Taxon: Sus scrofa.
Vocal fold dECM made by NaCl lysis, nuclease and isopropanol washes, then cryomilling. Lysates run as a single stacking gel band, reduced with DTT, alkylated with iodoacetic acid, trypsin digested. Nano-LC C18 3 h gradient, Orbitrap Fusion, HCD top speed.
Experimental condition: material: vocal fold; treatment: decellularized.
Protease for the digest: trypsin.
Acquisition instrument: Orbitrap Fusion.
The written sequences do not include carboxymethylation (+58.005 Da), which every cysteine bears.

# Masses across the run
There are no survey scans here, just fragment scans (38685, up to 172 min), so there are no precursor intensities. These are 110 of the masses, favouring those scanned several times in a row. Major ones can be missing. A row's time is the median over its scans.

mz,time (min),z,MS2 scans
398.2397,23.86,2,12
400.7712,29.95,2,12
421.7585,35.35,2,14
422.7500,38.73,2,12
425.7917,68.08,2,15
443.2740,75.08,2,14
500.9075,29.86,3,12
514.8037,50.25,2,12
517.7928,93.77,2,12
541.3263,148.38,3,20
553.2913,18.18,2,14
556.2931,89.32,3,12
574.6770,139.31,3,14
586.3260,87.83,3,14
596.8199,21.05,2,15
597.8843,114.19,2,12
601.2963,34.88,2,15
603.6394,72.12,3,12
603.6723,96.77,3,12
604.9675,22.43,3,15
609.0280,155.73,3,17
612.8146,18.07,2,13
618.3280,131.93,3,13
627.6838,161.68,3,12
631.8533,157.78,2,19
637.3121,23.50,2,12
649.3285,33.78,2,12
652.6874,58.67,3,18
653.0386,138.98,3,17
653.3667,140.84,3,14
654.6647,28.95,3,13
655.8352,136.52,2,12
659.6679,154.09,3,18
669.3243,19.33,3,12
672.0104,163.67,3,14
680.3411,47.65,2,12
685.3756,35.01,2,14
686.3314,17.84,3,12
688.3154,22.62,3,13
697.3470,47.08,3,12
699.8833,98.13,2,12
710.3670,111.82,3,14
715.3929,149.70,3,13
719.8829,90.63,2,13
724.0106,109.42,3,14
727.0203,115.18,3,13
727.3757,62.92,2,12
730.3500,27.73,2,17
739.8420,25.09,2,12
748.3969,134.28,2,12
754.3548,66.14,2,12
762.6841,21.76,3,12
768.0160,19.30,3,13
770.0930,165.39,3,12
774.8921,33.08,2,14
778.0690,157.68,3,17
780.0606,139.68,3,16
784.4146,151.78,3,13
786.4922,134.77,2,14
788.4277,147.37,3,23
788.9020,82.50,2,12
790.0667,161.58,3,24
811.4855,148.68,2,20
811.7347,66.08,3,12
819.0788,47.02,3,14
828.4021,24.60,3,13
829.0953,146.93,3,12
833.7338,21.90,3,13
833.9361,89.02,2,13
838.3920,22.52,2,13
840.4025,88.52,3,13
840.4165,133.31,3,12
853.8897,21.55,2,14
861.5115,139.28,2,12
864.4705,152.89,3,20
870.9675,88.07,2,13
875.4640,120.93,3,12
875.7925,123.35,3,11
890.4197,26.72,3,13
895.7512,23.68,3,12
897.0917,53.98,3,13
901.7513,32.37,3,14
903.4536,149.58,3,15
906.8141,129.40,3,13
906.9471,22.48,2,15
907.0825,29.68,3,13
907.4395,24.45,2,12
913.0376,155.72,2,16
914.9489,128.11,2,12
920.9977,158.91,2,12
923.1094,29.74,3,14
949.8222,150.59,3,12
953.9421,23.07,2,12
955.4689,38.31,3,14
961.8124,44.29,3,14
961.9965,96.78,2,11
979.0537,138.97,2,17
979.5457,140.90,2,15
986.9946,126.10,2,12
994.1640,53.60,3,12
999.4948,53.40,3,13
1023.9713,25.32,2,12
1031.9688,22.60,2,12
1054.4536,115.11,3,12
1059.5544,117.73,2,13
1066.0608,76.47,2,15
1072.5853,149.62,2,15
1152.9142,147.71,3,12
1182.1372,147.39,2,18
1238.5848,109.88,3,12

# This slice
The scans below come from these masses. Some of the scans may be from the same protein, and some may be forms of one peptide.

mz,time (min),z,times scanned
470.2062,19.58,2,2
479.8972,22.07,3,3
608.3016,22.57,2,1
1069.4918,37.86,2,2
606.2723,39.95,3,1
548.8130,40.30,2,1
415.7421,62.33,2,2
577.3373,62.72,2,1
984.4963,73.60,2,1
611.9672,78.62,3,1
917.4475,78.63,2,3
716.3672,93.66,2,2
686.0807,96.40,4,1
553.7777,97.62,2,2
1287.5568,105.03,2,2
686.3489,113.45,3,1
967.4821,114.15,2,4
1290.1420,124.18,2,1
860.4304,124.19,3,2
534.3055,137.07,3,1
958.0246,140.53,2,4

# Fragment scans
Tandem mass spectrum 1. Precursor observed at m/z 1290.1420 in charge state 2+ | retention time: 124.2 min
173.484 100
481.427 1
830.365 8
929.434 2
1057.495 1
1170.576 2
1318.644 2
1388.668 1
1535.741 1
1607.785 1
Peaks accounted for:
y7	830.37
y8	929.43
y9	1057.50
y10	1170.58
y13	1535.74
Likeliest peptide: VLPAQATEYAFAFIQVPQDEDAR (good)

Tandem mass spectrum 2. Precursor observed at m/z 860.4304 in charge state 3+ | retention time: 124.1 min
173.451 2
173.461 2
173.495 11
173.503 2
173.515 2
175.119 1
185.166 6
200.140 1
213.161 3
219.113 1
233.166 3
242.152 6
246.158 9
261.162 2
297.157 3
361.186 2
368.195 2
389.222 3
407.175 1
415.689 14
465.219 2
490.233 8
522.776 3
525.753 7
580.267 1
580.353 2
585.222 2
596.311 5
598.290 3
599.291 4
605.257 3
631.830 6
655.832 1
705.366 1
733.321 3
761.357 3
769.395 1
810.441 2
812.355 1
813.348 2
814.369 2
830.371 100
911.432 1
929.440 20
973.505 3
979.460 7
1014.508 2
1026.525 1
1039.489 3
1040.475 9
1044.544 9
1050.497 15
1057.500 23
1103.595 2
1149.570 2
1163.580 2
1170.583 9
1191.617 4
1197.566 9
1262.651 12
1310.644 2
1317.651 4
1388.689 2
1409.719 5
Same neutral mass as scan 1, in a different charge state and at about the same time. The peaks in common include scan 1's y7, y8, y9 and y10.
Peaks accounted for:
y1	175.12
y2	246.16
y3	361.19
y4	490.23
y5	605.26
y6	733.32
y7	830.37
y7(2+)	415.69
y8	929.44
y8(2+)	465.22
y9	1057.50
y10	1170.58
y11	1317.65
y12	1388.69
b2	213.16
b6	580.35
b8	810.44
b9	973.51
b10	1044.54
b11	1191.62
b12	1262.65
b13	1409.72
y7-H2O	812.36
y7-NH3	813.35
y7-NH3(2+)	407.18
y8-H2O	911.43
y9-H2O	1039.49
y9-NH3	1040.48
b10-H2O	1026.53
a2	185.17
internal-AF	219.11
internal-FI-CO	233.17
internal-IQ	242.15
internal-FI	261.16
internal-PAQ	297.16
internal-PAQA	368.20
internal-FIQ	389.22
internal-PQDED	585.22
internal-PAQATE	598.29
Likeliest peptide: VLPAQATEYAFAFIQVPQDEDAR (firm)

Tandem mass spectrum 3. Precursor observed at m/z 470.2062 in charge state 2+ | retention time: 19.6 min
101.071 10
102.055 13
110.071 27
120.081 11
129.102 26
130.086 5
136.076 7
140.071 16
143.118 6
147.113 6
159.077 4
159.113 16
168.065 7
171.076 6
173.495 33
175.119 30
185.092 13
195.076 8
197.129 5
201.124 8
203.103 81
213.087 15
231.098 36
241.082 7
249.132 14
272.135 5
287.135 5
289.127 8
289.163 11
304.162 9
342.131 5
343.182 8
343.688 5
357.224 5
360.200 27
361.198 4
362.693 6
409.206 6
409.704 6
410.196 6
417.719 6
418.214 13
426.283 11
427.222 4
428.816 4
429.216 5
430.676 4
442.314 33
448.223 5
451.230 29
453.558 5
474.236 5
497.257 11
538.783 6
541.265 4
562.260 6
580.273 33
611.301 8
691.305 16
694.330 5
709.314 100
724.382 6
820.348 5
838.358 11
Peaks accounted for:
y1	175.12
y2	304.16
y3	451.23
y4	580.27
y5	709.31
y6	838.36
b2	231.10
y2-NH3	287.14
y4-H2O	562.26
y5-H2O	691.31
y6-H2O	820.35
b2-H2O	213.09
b3-H2O	342.13
a2	203.10
imm(E)	102.06
imm(F)	120.08
Likeliest peptide: TEEEFER (firm)

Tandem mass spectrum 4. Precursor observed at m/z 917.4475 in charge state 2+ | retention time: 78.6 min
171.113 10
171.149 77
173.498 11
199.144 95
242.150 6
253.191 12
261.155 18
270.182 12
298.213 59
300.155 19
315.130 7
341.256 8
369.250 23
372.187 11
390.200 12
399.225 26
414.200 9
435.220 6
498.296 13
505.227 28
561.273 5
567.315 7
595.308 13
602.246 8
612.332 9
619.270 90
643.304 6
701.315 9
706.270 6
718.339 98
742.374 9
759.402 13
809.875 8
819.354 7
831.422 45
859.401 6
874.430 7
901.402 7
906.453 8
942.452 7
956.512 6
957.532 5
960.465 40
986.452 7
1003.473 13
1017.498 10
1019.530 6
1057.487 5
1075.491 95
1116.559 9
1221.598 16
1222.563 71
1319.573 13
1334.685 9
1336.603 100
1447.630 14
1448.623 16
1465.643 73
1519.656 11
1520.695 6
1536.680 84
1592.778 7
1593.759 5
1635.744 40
Peaks accounted for:
y2	261.16
y3	390.20
y4	505.23
y5	619.27
y6	718.34
y7	831.42
y8	960.47
y9	1075.49
y10	1222.56
y11	1336.60
y12	1465.64
y13	1536.68
y14	1635.74
b2	199.14
b3	298.21
b4	369.25
b5	498.30
b6	612.33
b7	759.40
b8	874.43
b9	1003.47
b10	1116.56
y3-H2O	372.19
y5-NH3	602.25
y6-NH3	701.32
y8-H2O	942.45
y9-H2O	1057.49
y11-NH3	1319.57
y12-H2O	1447.63
y12-NH3	1448.62
y13-NH3	1519.66
y14-NH3(2+)	809.88
y15-NH3(2+)	859.40
b6-NH3	595.31
b7-NH3	742.37
b9-NH3	986.45
a2	171.15
a4	341.26
internal-VA	171.11
internal-VVA	270.18
internal-VAE	300.16
internal-AEN	315.13
internal-VVAE	399.23
internal-VAEN	414.20
Likeliest peptide: VVVAENFDEIVNDENK (firm)

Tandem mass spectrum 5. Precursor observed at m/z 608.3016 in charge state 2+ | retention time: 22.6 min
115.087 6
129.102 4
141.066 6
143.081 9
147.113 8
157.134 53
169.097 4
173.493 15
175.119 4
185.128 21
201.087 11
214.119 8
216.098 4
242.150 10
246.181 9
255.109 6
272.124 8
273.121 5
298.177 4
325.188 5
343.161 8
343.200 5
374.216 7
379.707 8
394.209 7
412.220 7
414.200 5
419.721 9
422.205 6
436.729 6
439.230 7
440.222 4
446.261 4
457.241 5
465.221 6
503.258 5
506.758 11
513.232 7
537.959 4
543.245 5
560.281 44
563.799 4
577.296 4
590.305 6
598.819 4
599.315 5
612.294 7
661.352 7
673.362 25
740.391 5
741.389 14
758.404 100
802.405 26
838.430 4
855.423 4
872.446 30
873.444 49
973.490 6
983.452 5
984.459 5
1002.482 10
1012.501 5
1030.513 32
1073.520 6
Peaks accounted for:
y1	175.12
y3	374.22
y4	503.26
y5	560.28
y6	673.36
y7	802.41
y8	873.44
y9	1002.48
y10	1073.52
b2	143.08
b3	214.12
b4	343.16
b5	414.20
b6	543.25
y8-H2O	855.42
a2	115.09
internal-AAE	272.12
Likeliest peptide: AAAEAELGEAQR (firm)
Likely also present: ALGTNPTNAEVK, charge 2, m/z 607.82; its peaks: y1 147.11, b2 185.13, b3 242.15, y2 246.18, b4 343.20, y4 446.26, b5 457.24, y6 661.35, y7 758.40, y8 872.45, y9 973.49, y10 1030.51

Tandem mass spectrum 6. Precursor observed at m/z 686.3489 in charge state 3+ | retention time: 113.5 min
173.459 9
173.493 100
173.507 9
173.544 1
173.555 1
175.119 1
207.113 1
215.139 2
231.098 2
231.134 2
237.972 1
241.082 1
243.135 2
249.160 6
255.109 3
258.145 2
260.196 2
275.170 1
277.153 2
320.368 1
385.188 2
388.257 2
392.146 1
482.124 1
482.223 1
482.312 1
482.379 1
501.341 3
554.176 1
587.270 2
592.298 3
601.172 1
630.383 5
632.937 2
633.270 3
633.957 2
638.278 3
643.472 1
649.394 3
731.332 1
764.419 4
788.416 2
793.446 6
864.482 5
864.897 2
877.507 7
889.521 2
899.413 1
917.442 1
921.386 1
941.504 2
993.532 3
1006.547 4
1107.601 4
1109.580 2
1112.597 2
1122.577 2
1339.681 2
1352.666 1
Peaks accounted for:
y2	275.17
y3	388.26
y4	501.34
y5	630.38
y6	793.45
y7	864.48
y8	993.53
y9	1122.58
y11	1352.67
b2	277.15
b5	592.30
y2-NH3	258.15
b7-H2O	788.42
a2	249.16
Likeliest peptide: YITDVLTEEEAYEILQK (firm)

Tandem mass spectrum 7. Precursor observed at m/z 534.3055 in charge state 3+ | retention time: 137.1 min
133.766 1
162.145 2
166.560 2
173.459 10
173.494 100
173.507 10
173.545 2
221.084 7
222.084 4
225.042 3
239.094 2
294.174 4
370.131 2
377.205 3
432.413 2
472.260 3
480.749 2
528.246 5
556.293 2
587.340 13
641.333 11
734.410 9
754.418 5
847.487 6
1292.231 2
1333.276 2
Peaks accounted for:
y3	377.21
y5	587.34
y5(2+)	294.17
y6	734.41
y7	847.49
b5	528.25
b6	641.33
b7	754.42
Likeliest peptide: PVCAVLLLFPITEK (good)

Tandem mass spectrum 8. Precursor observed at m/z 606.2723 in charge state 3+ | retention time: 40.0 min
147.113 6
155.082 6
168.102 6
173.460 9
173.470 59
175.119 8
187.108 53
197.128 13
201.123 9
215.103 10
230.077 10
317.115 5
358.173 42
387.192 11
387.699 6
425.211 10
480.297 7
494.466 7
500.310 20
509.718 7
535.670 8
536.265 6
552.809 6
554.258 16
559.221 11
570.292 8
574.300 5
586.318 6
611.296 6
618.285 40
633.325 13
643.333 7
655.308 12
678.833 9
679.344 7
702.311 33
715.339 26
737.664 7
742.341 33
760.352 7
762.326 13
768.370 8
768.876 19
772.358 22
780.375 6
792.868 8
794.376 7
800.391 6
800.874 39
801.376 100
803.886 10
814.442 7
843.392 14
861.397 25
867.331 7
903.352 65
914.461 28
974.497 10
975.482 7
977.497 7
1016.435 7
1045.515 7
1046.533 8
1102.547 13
Peaks accounted for:
y1	175.12
y3	425.21
y4	554.26
y5	655.31
y6	742.34
y7	903.35
y8	1016.44
b2	201.12
b6	702.31
b7	801.38
b8	914.46
Likeliest peptide: ISRDDDVICSTEYSR (firm)

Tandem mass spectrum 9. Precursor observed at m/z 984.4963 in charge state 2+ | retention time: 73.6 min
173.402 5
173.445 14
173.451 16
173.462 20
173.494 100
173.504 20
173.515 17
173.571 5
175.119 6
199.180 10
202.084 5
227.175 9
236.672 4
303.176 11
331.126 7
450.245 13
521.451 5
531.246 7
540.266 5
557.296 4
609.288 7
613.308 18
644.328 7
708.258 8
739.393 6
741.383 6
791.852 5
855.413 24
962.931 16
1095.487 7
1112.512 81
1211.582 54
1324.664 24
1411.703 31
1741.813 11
Peaks accounted for:
y1	175.12
y2	303.18
y3	450.25
y4	613.31
y6	855.41
y8	1112.51
y9	1211.58
y10	1324.66
y11	1411.70
y14	1741.81
b2	227.18
b5	557.30
b6	644.33
y8-NH3	1095.49
b5-NH3	540.27
b7-H2O	739.39
a2	199.18
internal-SN	202.08
internal-SNE	331.13
Likeliest peptide: ILSNESLVQENQYFQR (firm)

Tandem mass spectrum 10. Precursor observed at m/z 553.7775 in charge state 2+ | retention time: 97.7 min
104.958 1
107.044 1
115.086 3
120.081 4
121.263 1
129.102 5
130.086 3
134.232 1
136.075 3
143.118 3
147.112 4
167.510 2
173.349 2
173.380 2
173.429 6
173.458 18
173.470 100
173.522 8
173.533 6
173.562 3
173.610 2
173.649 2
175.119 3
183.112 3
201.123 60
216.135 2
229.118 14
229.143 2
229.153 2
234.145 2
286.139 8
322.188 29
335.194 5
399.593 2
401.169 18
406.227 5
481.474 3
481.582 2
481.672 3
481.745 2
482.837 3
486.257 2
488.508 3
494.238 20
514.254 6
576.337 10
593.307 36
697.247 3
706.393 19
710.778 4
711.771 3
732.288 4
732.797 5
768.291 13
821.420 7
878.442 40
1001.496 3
Peaks accounted for:
y1	175.12
y2	322.19
y4	494.24
y5	593.31
y6	706.39
y7	821.42
y8	878.44
b2	229.12
b3	286.14
b4	401.17
b5	514.25
a2	201.12
a5	486.26
imm(F)	120.08
Likeliest peptide: DLGDIVGDFR (firm)

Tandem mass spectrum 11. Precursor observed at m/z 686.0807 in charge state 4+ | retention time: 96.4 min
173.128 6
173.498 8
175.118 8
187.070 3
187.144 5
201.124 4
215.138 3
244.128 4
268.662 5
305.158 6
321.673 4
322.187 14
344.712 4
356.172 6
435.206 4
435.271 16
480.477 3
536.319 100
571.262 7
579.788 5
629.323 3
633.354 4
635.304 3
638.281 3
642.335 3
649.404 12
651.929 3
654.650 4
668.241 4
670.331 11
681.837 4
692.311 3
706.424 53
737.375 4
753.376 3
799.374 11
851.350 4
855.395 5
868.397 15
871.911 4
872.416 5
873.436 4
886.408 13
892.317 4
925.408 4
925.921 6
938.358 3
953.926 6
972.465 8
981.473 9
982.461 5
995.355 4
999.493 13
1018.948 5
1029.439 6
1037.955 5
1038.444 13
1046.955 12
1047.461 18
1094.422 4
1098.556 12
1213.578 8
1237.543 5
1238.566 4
Peaks accounted for:
y1	175.12
y2	322.19
y3	435.27
y4	536.32
y4(2+)	268.66
y5	649.40
y6	706.42
y15(2+)	871.91
b3	356.17
b5	571.26
b6	670.33
b7	799.37
b8	886.41
b9	999.49
b10	1098.56
b11	1213.58
b16(2+)	925.41
b17(2+)	953.93
b19(2+)	1046.96
y2-NH3	305.16
y6-H2O(2+)	344.71
y12-NH3(2+)	692.31
b8-H2O	868.40
b9-H2O	981.47
b9-NH3	982.46
b19-H2O(2+)	1037.96
b19-NH3(2+)	1038.44
a6	642.34
internal-SL-CO	173.13
internal-GE	187.07
internal-IT-CO	187.14
internal-SL	201.12
internal-IT	215.14
internal-DK	244.13
y15(2+) 13C	872.42
b19(2+) 13C	1047.46
Likeliest peptide: FAHTNVESLVDKYDDDGEGITLFR (firm)

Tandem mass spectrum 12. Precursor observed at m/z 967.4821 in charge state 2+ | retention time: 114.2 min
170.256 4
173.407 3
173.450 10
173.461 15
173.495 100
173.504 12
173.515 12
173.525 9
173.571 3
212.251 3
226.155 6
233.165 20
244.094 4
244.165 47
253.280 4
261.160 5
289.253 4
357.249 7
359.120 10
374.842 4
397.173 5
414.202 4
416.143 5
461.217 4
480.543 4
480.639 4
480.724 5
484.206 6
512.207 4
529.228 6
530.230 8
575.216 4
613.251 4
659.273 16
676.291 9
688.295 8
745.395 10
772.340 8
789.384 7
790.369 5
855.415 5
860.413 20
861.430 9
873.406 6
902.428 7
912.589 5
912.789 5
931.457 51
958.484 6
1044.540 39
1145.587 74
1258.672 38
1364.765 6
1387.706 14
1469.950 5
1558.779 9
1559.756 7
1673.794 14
Peaks accounted for:
y2	244.17
y3	357.25
y6	745.40
y7	860.41
y8	931.46
y9	1044.54
y10	1145.59
y11	1258.67
y12	1387.71
y14	1558.78
y15	1673.79
b2	261.16
b6	676.29
b7	789.38
y2-H2O	226.16
b5-NH3	530.23
b6-NH3	659.27
b8-NH3	873.41
a2	233.17
p-H2O(2+)	958.48
internal-NE	244.09
internal-GNEL	414.20
internal-DGNE	416.14
Likeliest peptide: FLDGNELTLADCNLLPK (firm)

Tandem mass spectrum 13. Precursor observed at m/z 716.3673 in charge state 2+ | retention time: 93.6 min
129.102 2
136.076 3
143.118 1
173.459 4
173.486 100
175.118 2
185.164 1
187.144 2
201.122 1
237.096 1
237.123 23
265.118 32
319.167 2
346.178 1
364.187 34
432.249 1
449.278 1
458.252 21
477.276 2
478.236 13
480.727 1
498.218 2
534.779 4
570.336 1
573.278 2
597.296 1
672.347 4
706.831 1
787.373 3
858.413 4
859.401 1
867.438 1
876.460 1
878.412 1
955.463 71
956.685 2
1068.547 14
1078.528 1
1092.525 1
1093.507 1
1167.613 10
Peaks accounted for:
y1	175.12
y3	458.25
y4	573.28
y5	672.35
y6	787.37
y7	858.41
y8	955.46
y8(2+)	478.24
y9	1068.55
y9(2+)	534.78
y10	1167.61
b2	265.12
b3	364.19
b4	477.28
b3-H2O	346.18
a2	237.12
a4	449.28
internal-PADVD	498.22
imm(Y)	136.08
Likeliest peptide: TYVLPADVDPWR (firm)

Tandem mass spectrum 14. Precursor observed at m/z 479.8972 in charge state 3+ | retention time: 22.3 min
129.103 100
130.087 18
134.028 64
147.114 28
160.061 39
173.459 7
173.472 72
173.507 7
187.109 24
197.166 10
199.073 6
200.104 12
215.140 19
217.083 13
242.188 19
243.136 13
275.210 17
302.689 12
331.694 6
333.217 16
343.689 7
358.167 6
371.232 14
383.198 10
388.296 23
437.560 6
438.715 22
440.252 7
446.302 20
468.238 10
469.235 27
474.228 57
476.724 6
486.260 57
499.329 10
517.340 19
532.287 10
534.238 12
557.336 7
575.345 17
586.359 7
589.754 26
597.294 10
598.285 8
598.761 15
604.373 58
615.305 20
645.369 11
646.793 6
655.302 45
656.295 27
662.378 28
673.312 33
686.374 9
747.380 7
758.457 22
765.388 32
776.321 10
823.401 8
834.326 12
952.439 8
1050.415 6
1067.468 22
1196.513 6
Peaks accounted for:
y1	147.11
y7	823.40
y8	952.44
y8(2+)	476.72
y11(2+)	655.30
b4	486.26
b5	615.31
b10(2+)	589.75
y1-H2O	129.10
y1-NH3	130.09
y2-H2O	242.19
y11-NH3(2+)	646.79
b4-NH3	469.24
b5-H2O	597.29
p-NH3(3+)	474.23
internal-DLE	358.17
Likeliest peptide: KDLEESM(+15.99)EEALK (good)

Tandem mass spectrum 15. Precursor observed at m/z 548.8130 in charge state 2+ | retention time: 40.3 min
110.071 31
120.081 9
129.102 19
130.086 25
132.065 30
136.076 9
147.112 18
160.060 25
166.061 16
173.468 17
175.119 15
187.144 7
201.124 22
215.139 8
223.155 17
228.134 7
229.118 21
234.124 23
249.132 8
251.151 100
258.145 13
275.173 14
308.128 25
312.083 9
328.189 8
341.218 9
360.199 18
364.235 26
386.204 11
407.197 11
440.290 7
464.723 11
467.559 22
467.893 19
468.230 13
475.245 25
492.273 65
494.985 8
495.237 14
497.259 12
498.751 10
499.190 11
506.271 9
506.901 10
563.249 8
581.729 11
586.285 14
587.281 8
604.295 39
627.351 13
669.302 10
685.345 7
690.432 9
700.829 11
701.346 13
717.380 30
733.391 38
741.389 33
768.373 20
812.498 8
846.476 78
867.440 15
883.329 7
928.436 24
Peaks accounted for:
y1	147.11
y2	308.13
y3	407.20
y6	733.39
y7	846.48
y8(2+)	492.27
b2	251.15
b3	364.24
b6	690.43
y1-H2O	129.10
y1-NH3	130.09
a2	223.16
internal-IVQ	341.22
internal-IVQV	440.29
imm(H)	110.07
Likeliest peptide: LHIVQVVCK (firm)

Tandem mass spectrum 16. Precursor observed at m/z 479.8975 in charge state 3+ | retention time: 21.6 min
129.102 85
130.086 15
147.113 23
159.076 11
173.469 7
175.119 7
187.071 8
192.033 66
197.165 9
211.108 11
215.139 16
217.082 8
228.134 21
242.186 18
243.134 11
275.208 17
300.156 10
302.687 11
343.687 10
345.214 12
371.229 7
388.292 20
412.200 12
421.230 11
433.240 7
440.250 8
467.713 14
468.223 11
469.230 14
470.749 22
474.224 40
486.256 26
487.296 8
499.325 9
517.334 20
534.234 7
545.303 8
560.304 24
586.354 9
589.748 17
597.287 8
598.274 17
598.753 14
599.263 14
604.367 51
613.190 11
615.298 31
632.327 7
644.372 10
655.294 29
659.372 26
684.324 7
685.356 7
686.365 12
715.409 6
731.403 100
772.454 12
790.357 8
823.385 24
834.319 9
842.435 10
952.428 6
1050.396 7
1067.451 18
Same precursor as scan 14. Shared peaks include scan 14's b4, b5, b10(2+), y1, y7, y8 and y11(2+).
Peaks accounted for:
y1	147.11
y7	823.39
y7(2+)	412.20
y8	952.43
y11(2+)	655.29
b4	486.26
b5	615.30
b10(2+)	589.75
y1-H2O	129.10
y1-NH3	130.09
y2-H2O	242.19
y8-H2O(2+)	467.71
b4-NH3	469.23
b5-H2O	597.29
b5-NH3	598.27
b6-H2O	684.32
p-NH3(3+)	474.22
Likeliest peptide: KDLEESM(+15.99)EEALK (good)
Likely also present: DALVSQPTK, charge 2, m/z 479.76; its peaks: b2 187.07, b3 300.16, y3 345.21, y5 560.30, y6 659.37, y7 772.45

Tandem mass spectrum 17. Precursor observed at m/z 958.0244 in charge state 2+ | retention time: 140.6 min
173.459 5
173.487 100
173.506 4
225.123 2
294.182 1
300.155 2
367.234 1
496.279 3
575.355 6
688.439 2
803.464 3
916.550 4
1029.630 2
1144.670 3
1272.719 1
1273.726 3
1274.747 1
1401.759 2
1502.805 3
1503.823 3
Peaks accounted for:
y2	294.18
y5	575.36
y6	688.44
y7	803.46
y8	916.55
y9	1029.63
y10	1144.67
y11	1272.72
y12	1401.76
y13	1502.81
b3	300.16
b2-H2O	225.12
b5-H2O	496.28
Likeliest peptide: ELGLTEQDIIDLPALFK (firm)

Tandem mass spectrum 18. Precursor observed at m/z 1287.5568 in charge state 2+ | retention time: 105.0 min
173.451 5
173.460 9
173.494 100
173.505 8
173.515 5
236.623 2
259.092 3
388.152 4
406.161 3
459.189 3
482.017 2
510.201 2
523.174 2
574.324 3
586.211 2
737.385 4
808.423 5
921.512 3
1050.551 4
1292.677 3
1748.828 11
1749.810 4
Peaks accounted for:
y5	574.32
y6	737.39
y7	808.42
y8	921.51
y9	1050.55
y11	1292.68
y15	1748.83
b2	259.09
b3	406.16
b3-H2O	388.15
b4-H2O	459.19
Likeliest peptide: EEFASTCPDDEEIELAYEQVAK (good)

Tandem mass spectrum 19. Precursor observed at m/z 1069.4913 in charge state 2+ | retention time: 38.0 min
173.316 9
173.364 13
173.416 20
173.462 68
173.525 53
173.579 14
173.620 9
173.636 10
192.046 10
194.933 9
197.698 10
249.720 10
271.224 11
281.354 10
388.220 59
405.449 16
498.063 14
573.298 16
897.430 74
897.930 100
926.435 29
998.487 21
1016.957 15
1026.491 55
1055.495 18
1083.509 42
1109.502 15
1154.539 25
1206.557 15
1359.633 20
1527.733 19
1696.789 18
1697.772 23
Peaks accounted for:
y9	1055.50
y10	1154.54
b10	1083.51
Likeliest peptide: AGYLSETDFVMVEEGFSTR (tentative)

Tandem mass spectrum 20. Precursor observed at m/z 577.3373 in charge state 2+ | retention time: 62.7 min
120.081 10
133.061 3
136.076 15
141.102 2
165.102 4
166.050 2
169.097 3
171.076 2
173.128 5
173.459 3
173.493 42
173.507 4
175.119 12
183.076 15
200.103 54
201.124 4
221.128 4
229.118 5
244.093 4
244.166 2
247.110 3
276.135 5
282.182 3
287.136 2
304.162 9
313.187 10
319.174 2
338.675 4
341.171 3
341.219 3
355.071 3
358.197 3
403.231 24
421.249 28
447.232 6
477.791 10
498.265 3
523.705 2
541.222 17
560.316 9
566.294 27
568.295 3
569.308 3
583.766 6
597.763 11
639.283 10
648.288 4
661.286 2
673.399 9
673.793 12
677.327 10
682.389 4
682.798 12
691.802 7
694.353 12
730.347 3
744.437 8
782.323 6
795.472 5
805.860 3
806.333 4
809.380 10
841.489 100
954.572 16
Peaks accounted for:
y1	175.12
y3	319.17
y4	447.23
y5	560.32
y6	673.40
y7	744.44
y8	841.49
y8(2+)	421.25
y9	954.57
y9(2+)	477.79
b2	200.10
b3	313.19
b2-NH3	183.08
internal-PA-CO	141.10
internal-PA	169.10
internal-LPA	282.18
Likeliest peptide: AQLPALLQSGR (firm)

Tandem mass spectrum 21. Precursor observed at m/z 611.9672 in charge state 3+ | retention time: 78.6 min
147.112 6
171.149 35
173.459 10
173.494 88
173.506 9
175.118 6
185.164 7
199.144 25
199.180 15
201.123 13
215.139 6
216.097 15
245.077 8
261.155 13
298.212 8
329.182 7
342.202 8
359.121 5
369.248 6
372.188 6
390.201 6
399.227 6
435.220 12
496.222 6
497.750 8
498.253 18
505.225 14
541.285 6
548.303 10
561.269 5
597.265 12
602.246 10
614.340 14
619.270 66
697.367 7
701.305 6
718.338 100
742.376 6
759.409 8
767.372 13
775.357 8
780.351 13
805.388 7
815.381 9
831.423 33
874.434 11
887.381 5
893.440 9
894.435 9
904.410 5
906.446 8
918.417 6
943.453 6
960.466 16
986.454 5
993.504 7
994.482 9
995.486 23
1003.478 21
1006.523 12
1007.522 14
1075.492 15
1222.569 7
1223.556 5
The same neutral mass as scan 4, at another charge and at about the same time. The peaks in common include scan 4's y3, y4, y5, y6, y7, y8, y9 and y10.
Peaks accounted for:
y1	147.11
y2	261.16
y3	390.20
y4	505.23
y5	619.27
y6	718.34
y7	831.42
y8	960.47
y9	1075.49
y10	1222.57
b2	199.14
b3	298.21
b4	369.25
b7	759.41
b8	874.43
b9	1003.48
y3-H2O	372.19
y5-NH3	602.25
y6-NH3	701.31
y8-NH3	943.45
b7-NH3	742.38
b9-NH3	986.45
a2	171.15
internal-DE	245.08
internal-EIV	342.20
internal-NDE	359.12
internal-VVAE	399.23
Likeliest peptide: VVVAENFDEIVNDENK (firm)

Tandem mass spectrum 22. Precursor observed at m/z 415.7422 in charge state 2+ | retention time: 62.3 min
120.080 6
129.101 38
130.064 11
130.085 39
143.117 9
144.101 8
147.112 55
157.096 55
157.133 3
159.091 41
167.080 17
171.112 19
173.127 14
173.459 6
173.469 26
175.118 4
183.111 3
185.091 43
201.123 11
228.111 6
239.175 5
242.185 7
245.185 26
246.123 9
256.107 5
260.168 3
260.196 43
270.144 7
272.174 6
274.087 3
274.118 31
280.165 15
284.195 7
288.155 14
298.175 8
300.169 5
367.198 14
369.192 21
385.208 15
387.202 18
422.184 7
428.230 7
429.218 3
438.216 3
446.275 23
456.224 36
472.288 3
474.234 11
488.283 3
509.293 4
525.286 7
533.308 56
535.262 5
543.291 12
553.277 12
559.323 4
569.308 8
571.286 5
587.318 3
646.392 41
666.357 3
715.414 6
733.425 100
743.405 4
Peaks accounted for:
y1	147.11
y2	260.20
y3	446.28
y4	533.31
y5	646.39
y6	733.43
b2	185.09
b3	298.18
b4	385.21
b5	571.29
y1-H2O	129.10
y1-NH3	130.09
y2-H2O	242.19
y6-H2O	715.41
b2-H2O	167.08
b3-H2O	280.17
b4-H2O	367.20
b5-H2O	553.28
b6-H2O	666.36
a2	157.10
a5	543.29
internal-SI-CO	173.13
internal-SI-H2O	183.11
internal-SI	201.12
internal-SW-CO	246.12
internal-SW-H2O	256.11
internal-SIS-H2O	270.14
internal-WL-CO	272.17
internal-SW	274.12
internal-SIS	288.16
internal-WL	300.17
internal-ISW-H2O	369.19
internal-ISW	387.20
internal-SISW	474.23
imm(W)	159.09
Likeliest peptide: PSISWLK (good)

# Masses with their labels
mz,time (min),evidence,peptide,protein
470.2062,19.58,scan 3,TEEEFER,a variant or close relative of grp-58
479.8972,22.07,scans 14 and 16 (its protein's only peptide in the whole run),KDLEESM(+15.99)EEALK,ARID4A (rests on one peptide)
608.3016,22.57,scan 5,AAAEAELGEAQR,Laminin subunit alpha-5 (A0A480YRQ6)
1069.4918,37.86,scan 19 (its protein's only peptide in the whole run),AGYLSETDFVMVEEGFSTR (only a guess),"AZIN2, if the peptide is right (rests on one peptide)"
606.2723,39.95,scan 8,ISRDDDVICSTEYSR,Laminin subunit alpha-5 (A0A480YRQ6)
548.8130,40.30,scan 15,LHIVQVVCK,Chloride intracellular channel protein (A0A8D0QEQ3)
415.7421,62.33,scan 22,PSISWLK,-
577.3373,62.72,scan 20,AQLPALLQSGR,COL21A1
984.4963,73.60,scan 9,ILSNESLVQENQYFQR,Protein-arginine deiminase (A0A8D1EJ03)
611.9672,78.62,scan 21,VVVAENFDEIVNDENK,grp-58
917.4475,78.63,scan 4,VVVAENFDEIVNDENK,grp-58
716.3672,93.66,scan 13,TYVLPADVDPWR,Heat shock protein beta-2 (A0A480KM31)
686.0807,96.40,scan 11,FAHTNVESLVDKYDDDGEGITLFR,grp-58
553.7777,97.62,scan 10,DLGDIVGDFR,L-fuconate dehydratase (A0A8D0X955)
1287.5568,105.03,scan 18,EEFASTCPDDEEIELAYEQVAK,Chloride intracellular channel protein (A0A8D0QEQ3)
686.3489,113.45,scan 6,YITDVLTEEEAYEILQK,L-fuconate dehydratase (A0A8D0X955)
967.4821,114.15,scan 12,FLDGNELTLADCNLLPK,Chloride intracellular channel protein (A0A8D0QEQ3)
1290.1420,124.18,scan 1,VLPAQATEYAFAFIQVPQDEDAR,SND1
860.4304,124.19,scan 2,VLPAQATEYAFAFIQVPQDEDAR,SND1
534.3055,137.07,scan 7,PVCAVLLLFPITEK,UCHL3
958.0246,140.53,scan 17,ELGLTEQDIIDLPALFK,Protein-arginine deiminase (A0A8D1EJ03)

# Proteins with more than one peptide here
- Scans 3, 4, 11 and 21: 3 peptides of Protein disulfide-isomerase (grp-58, E1CAJ5) or of its close relatives.
- Scans 5 and 8: 2 peptides of Laminin subunit alpha-5 (A0A480YRQ6). These scans cover residues 206-220 and 2343-2354 of its 3707 residues.
- Scans 6 and 10: 2 peptides of L-fuconate dehydratase (A0A8D0X955). These scans cover residues 80-89 and 154-170 of its 496 residues.
- Scans 9 and 17: 2 peptides of Protein-arginine deiminase (A0A8D1EJ03). These scans cover residues 556-571 and 583-599 of its 690 residues.
- Scans 12, 15 and 18: 3 peptides of Chloride intracellular channel protein (A0A8D0QEQ3). These scans cover residues 174-199 and 224-245 of its 248 residues.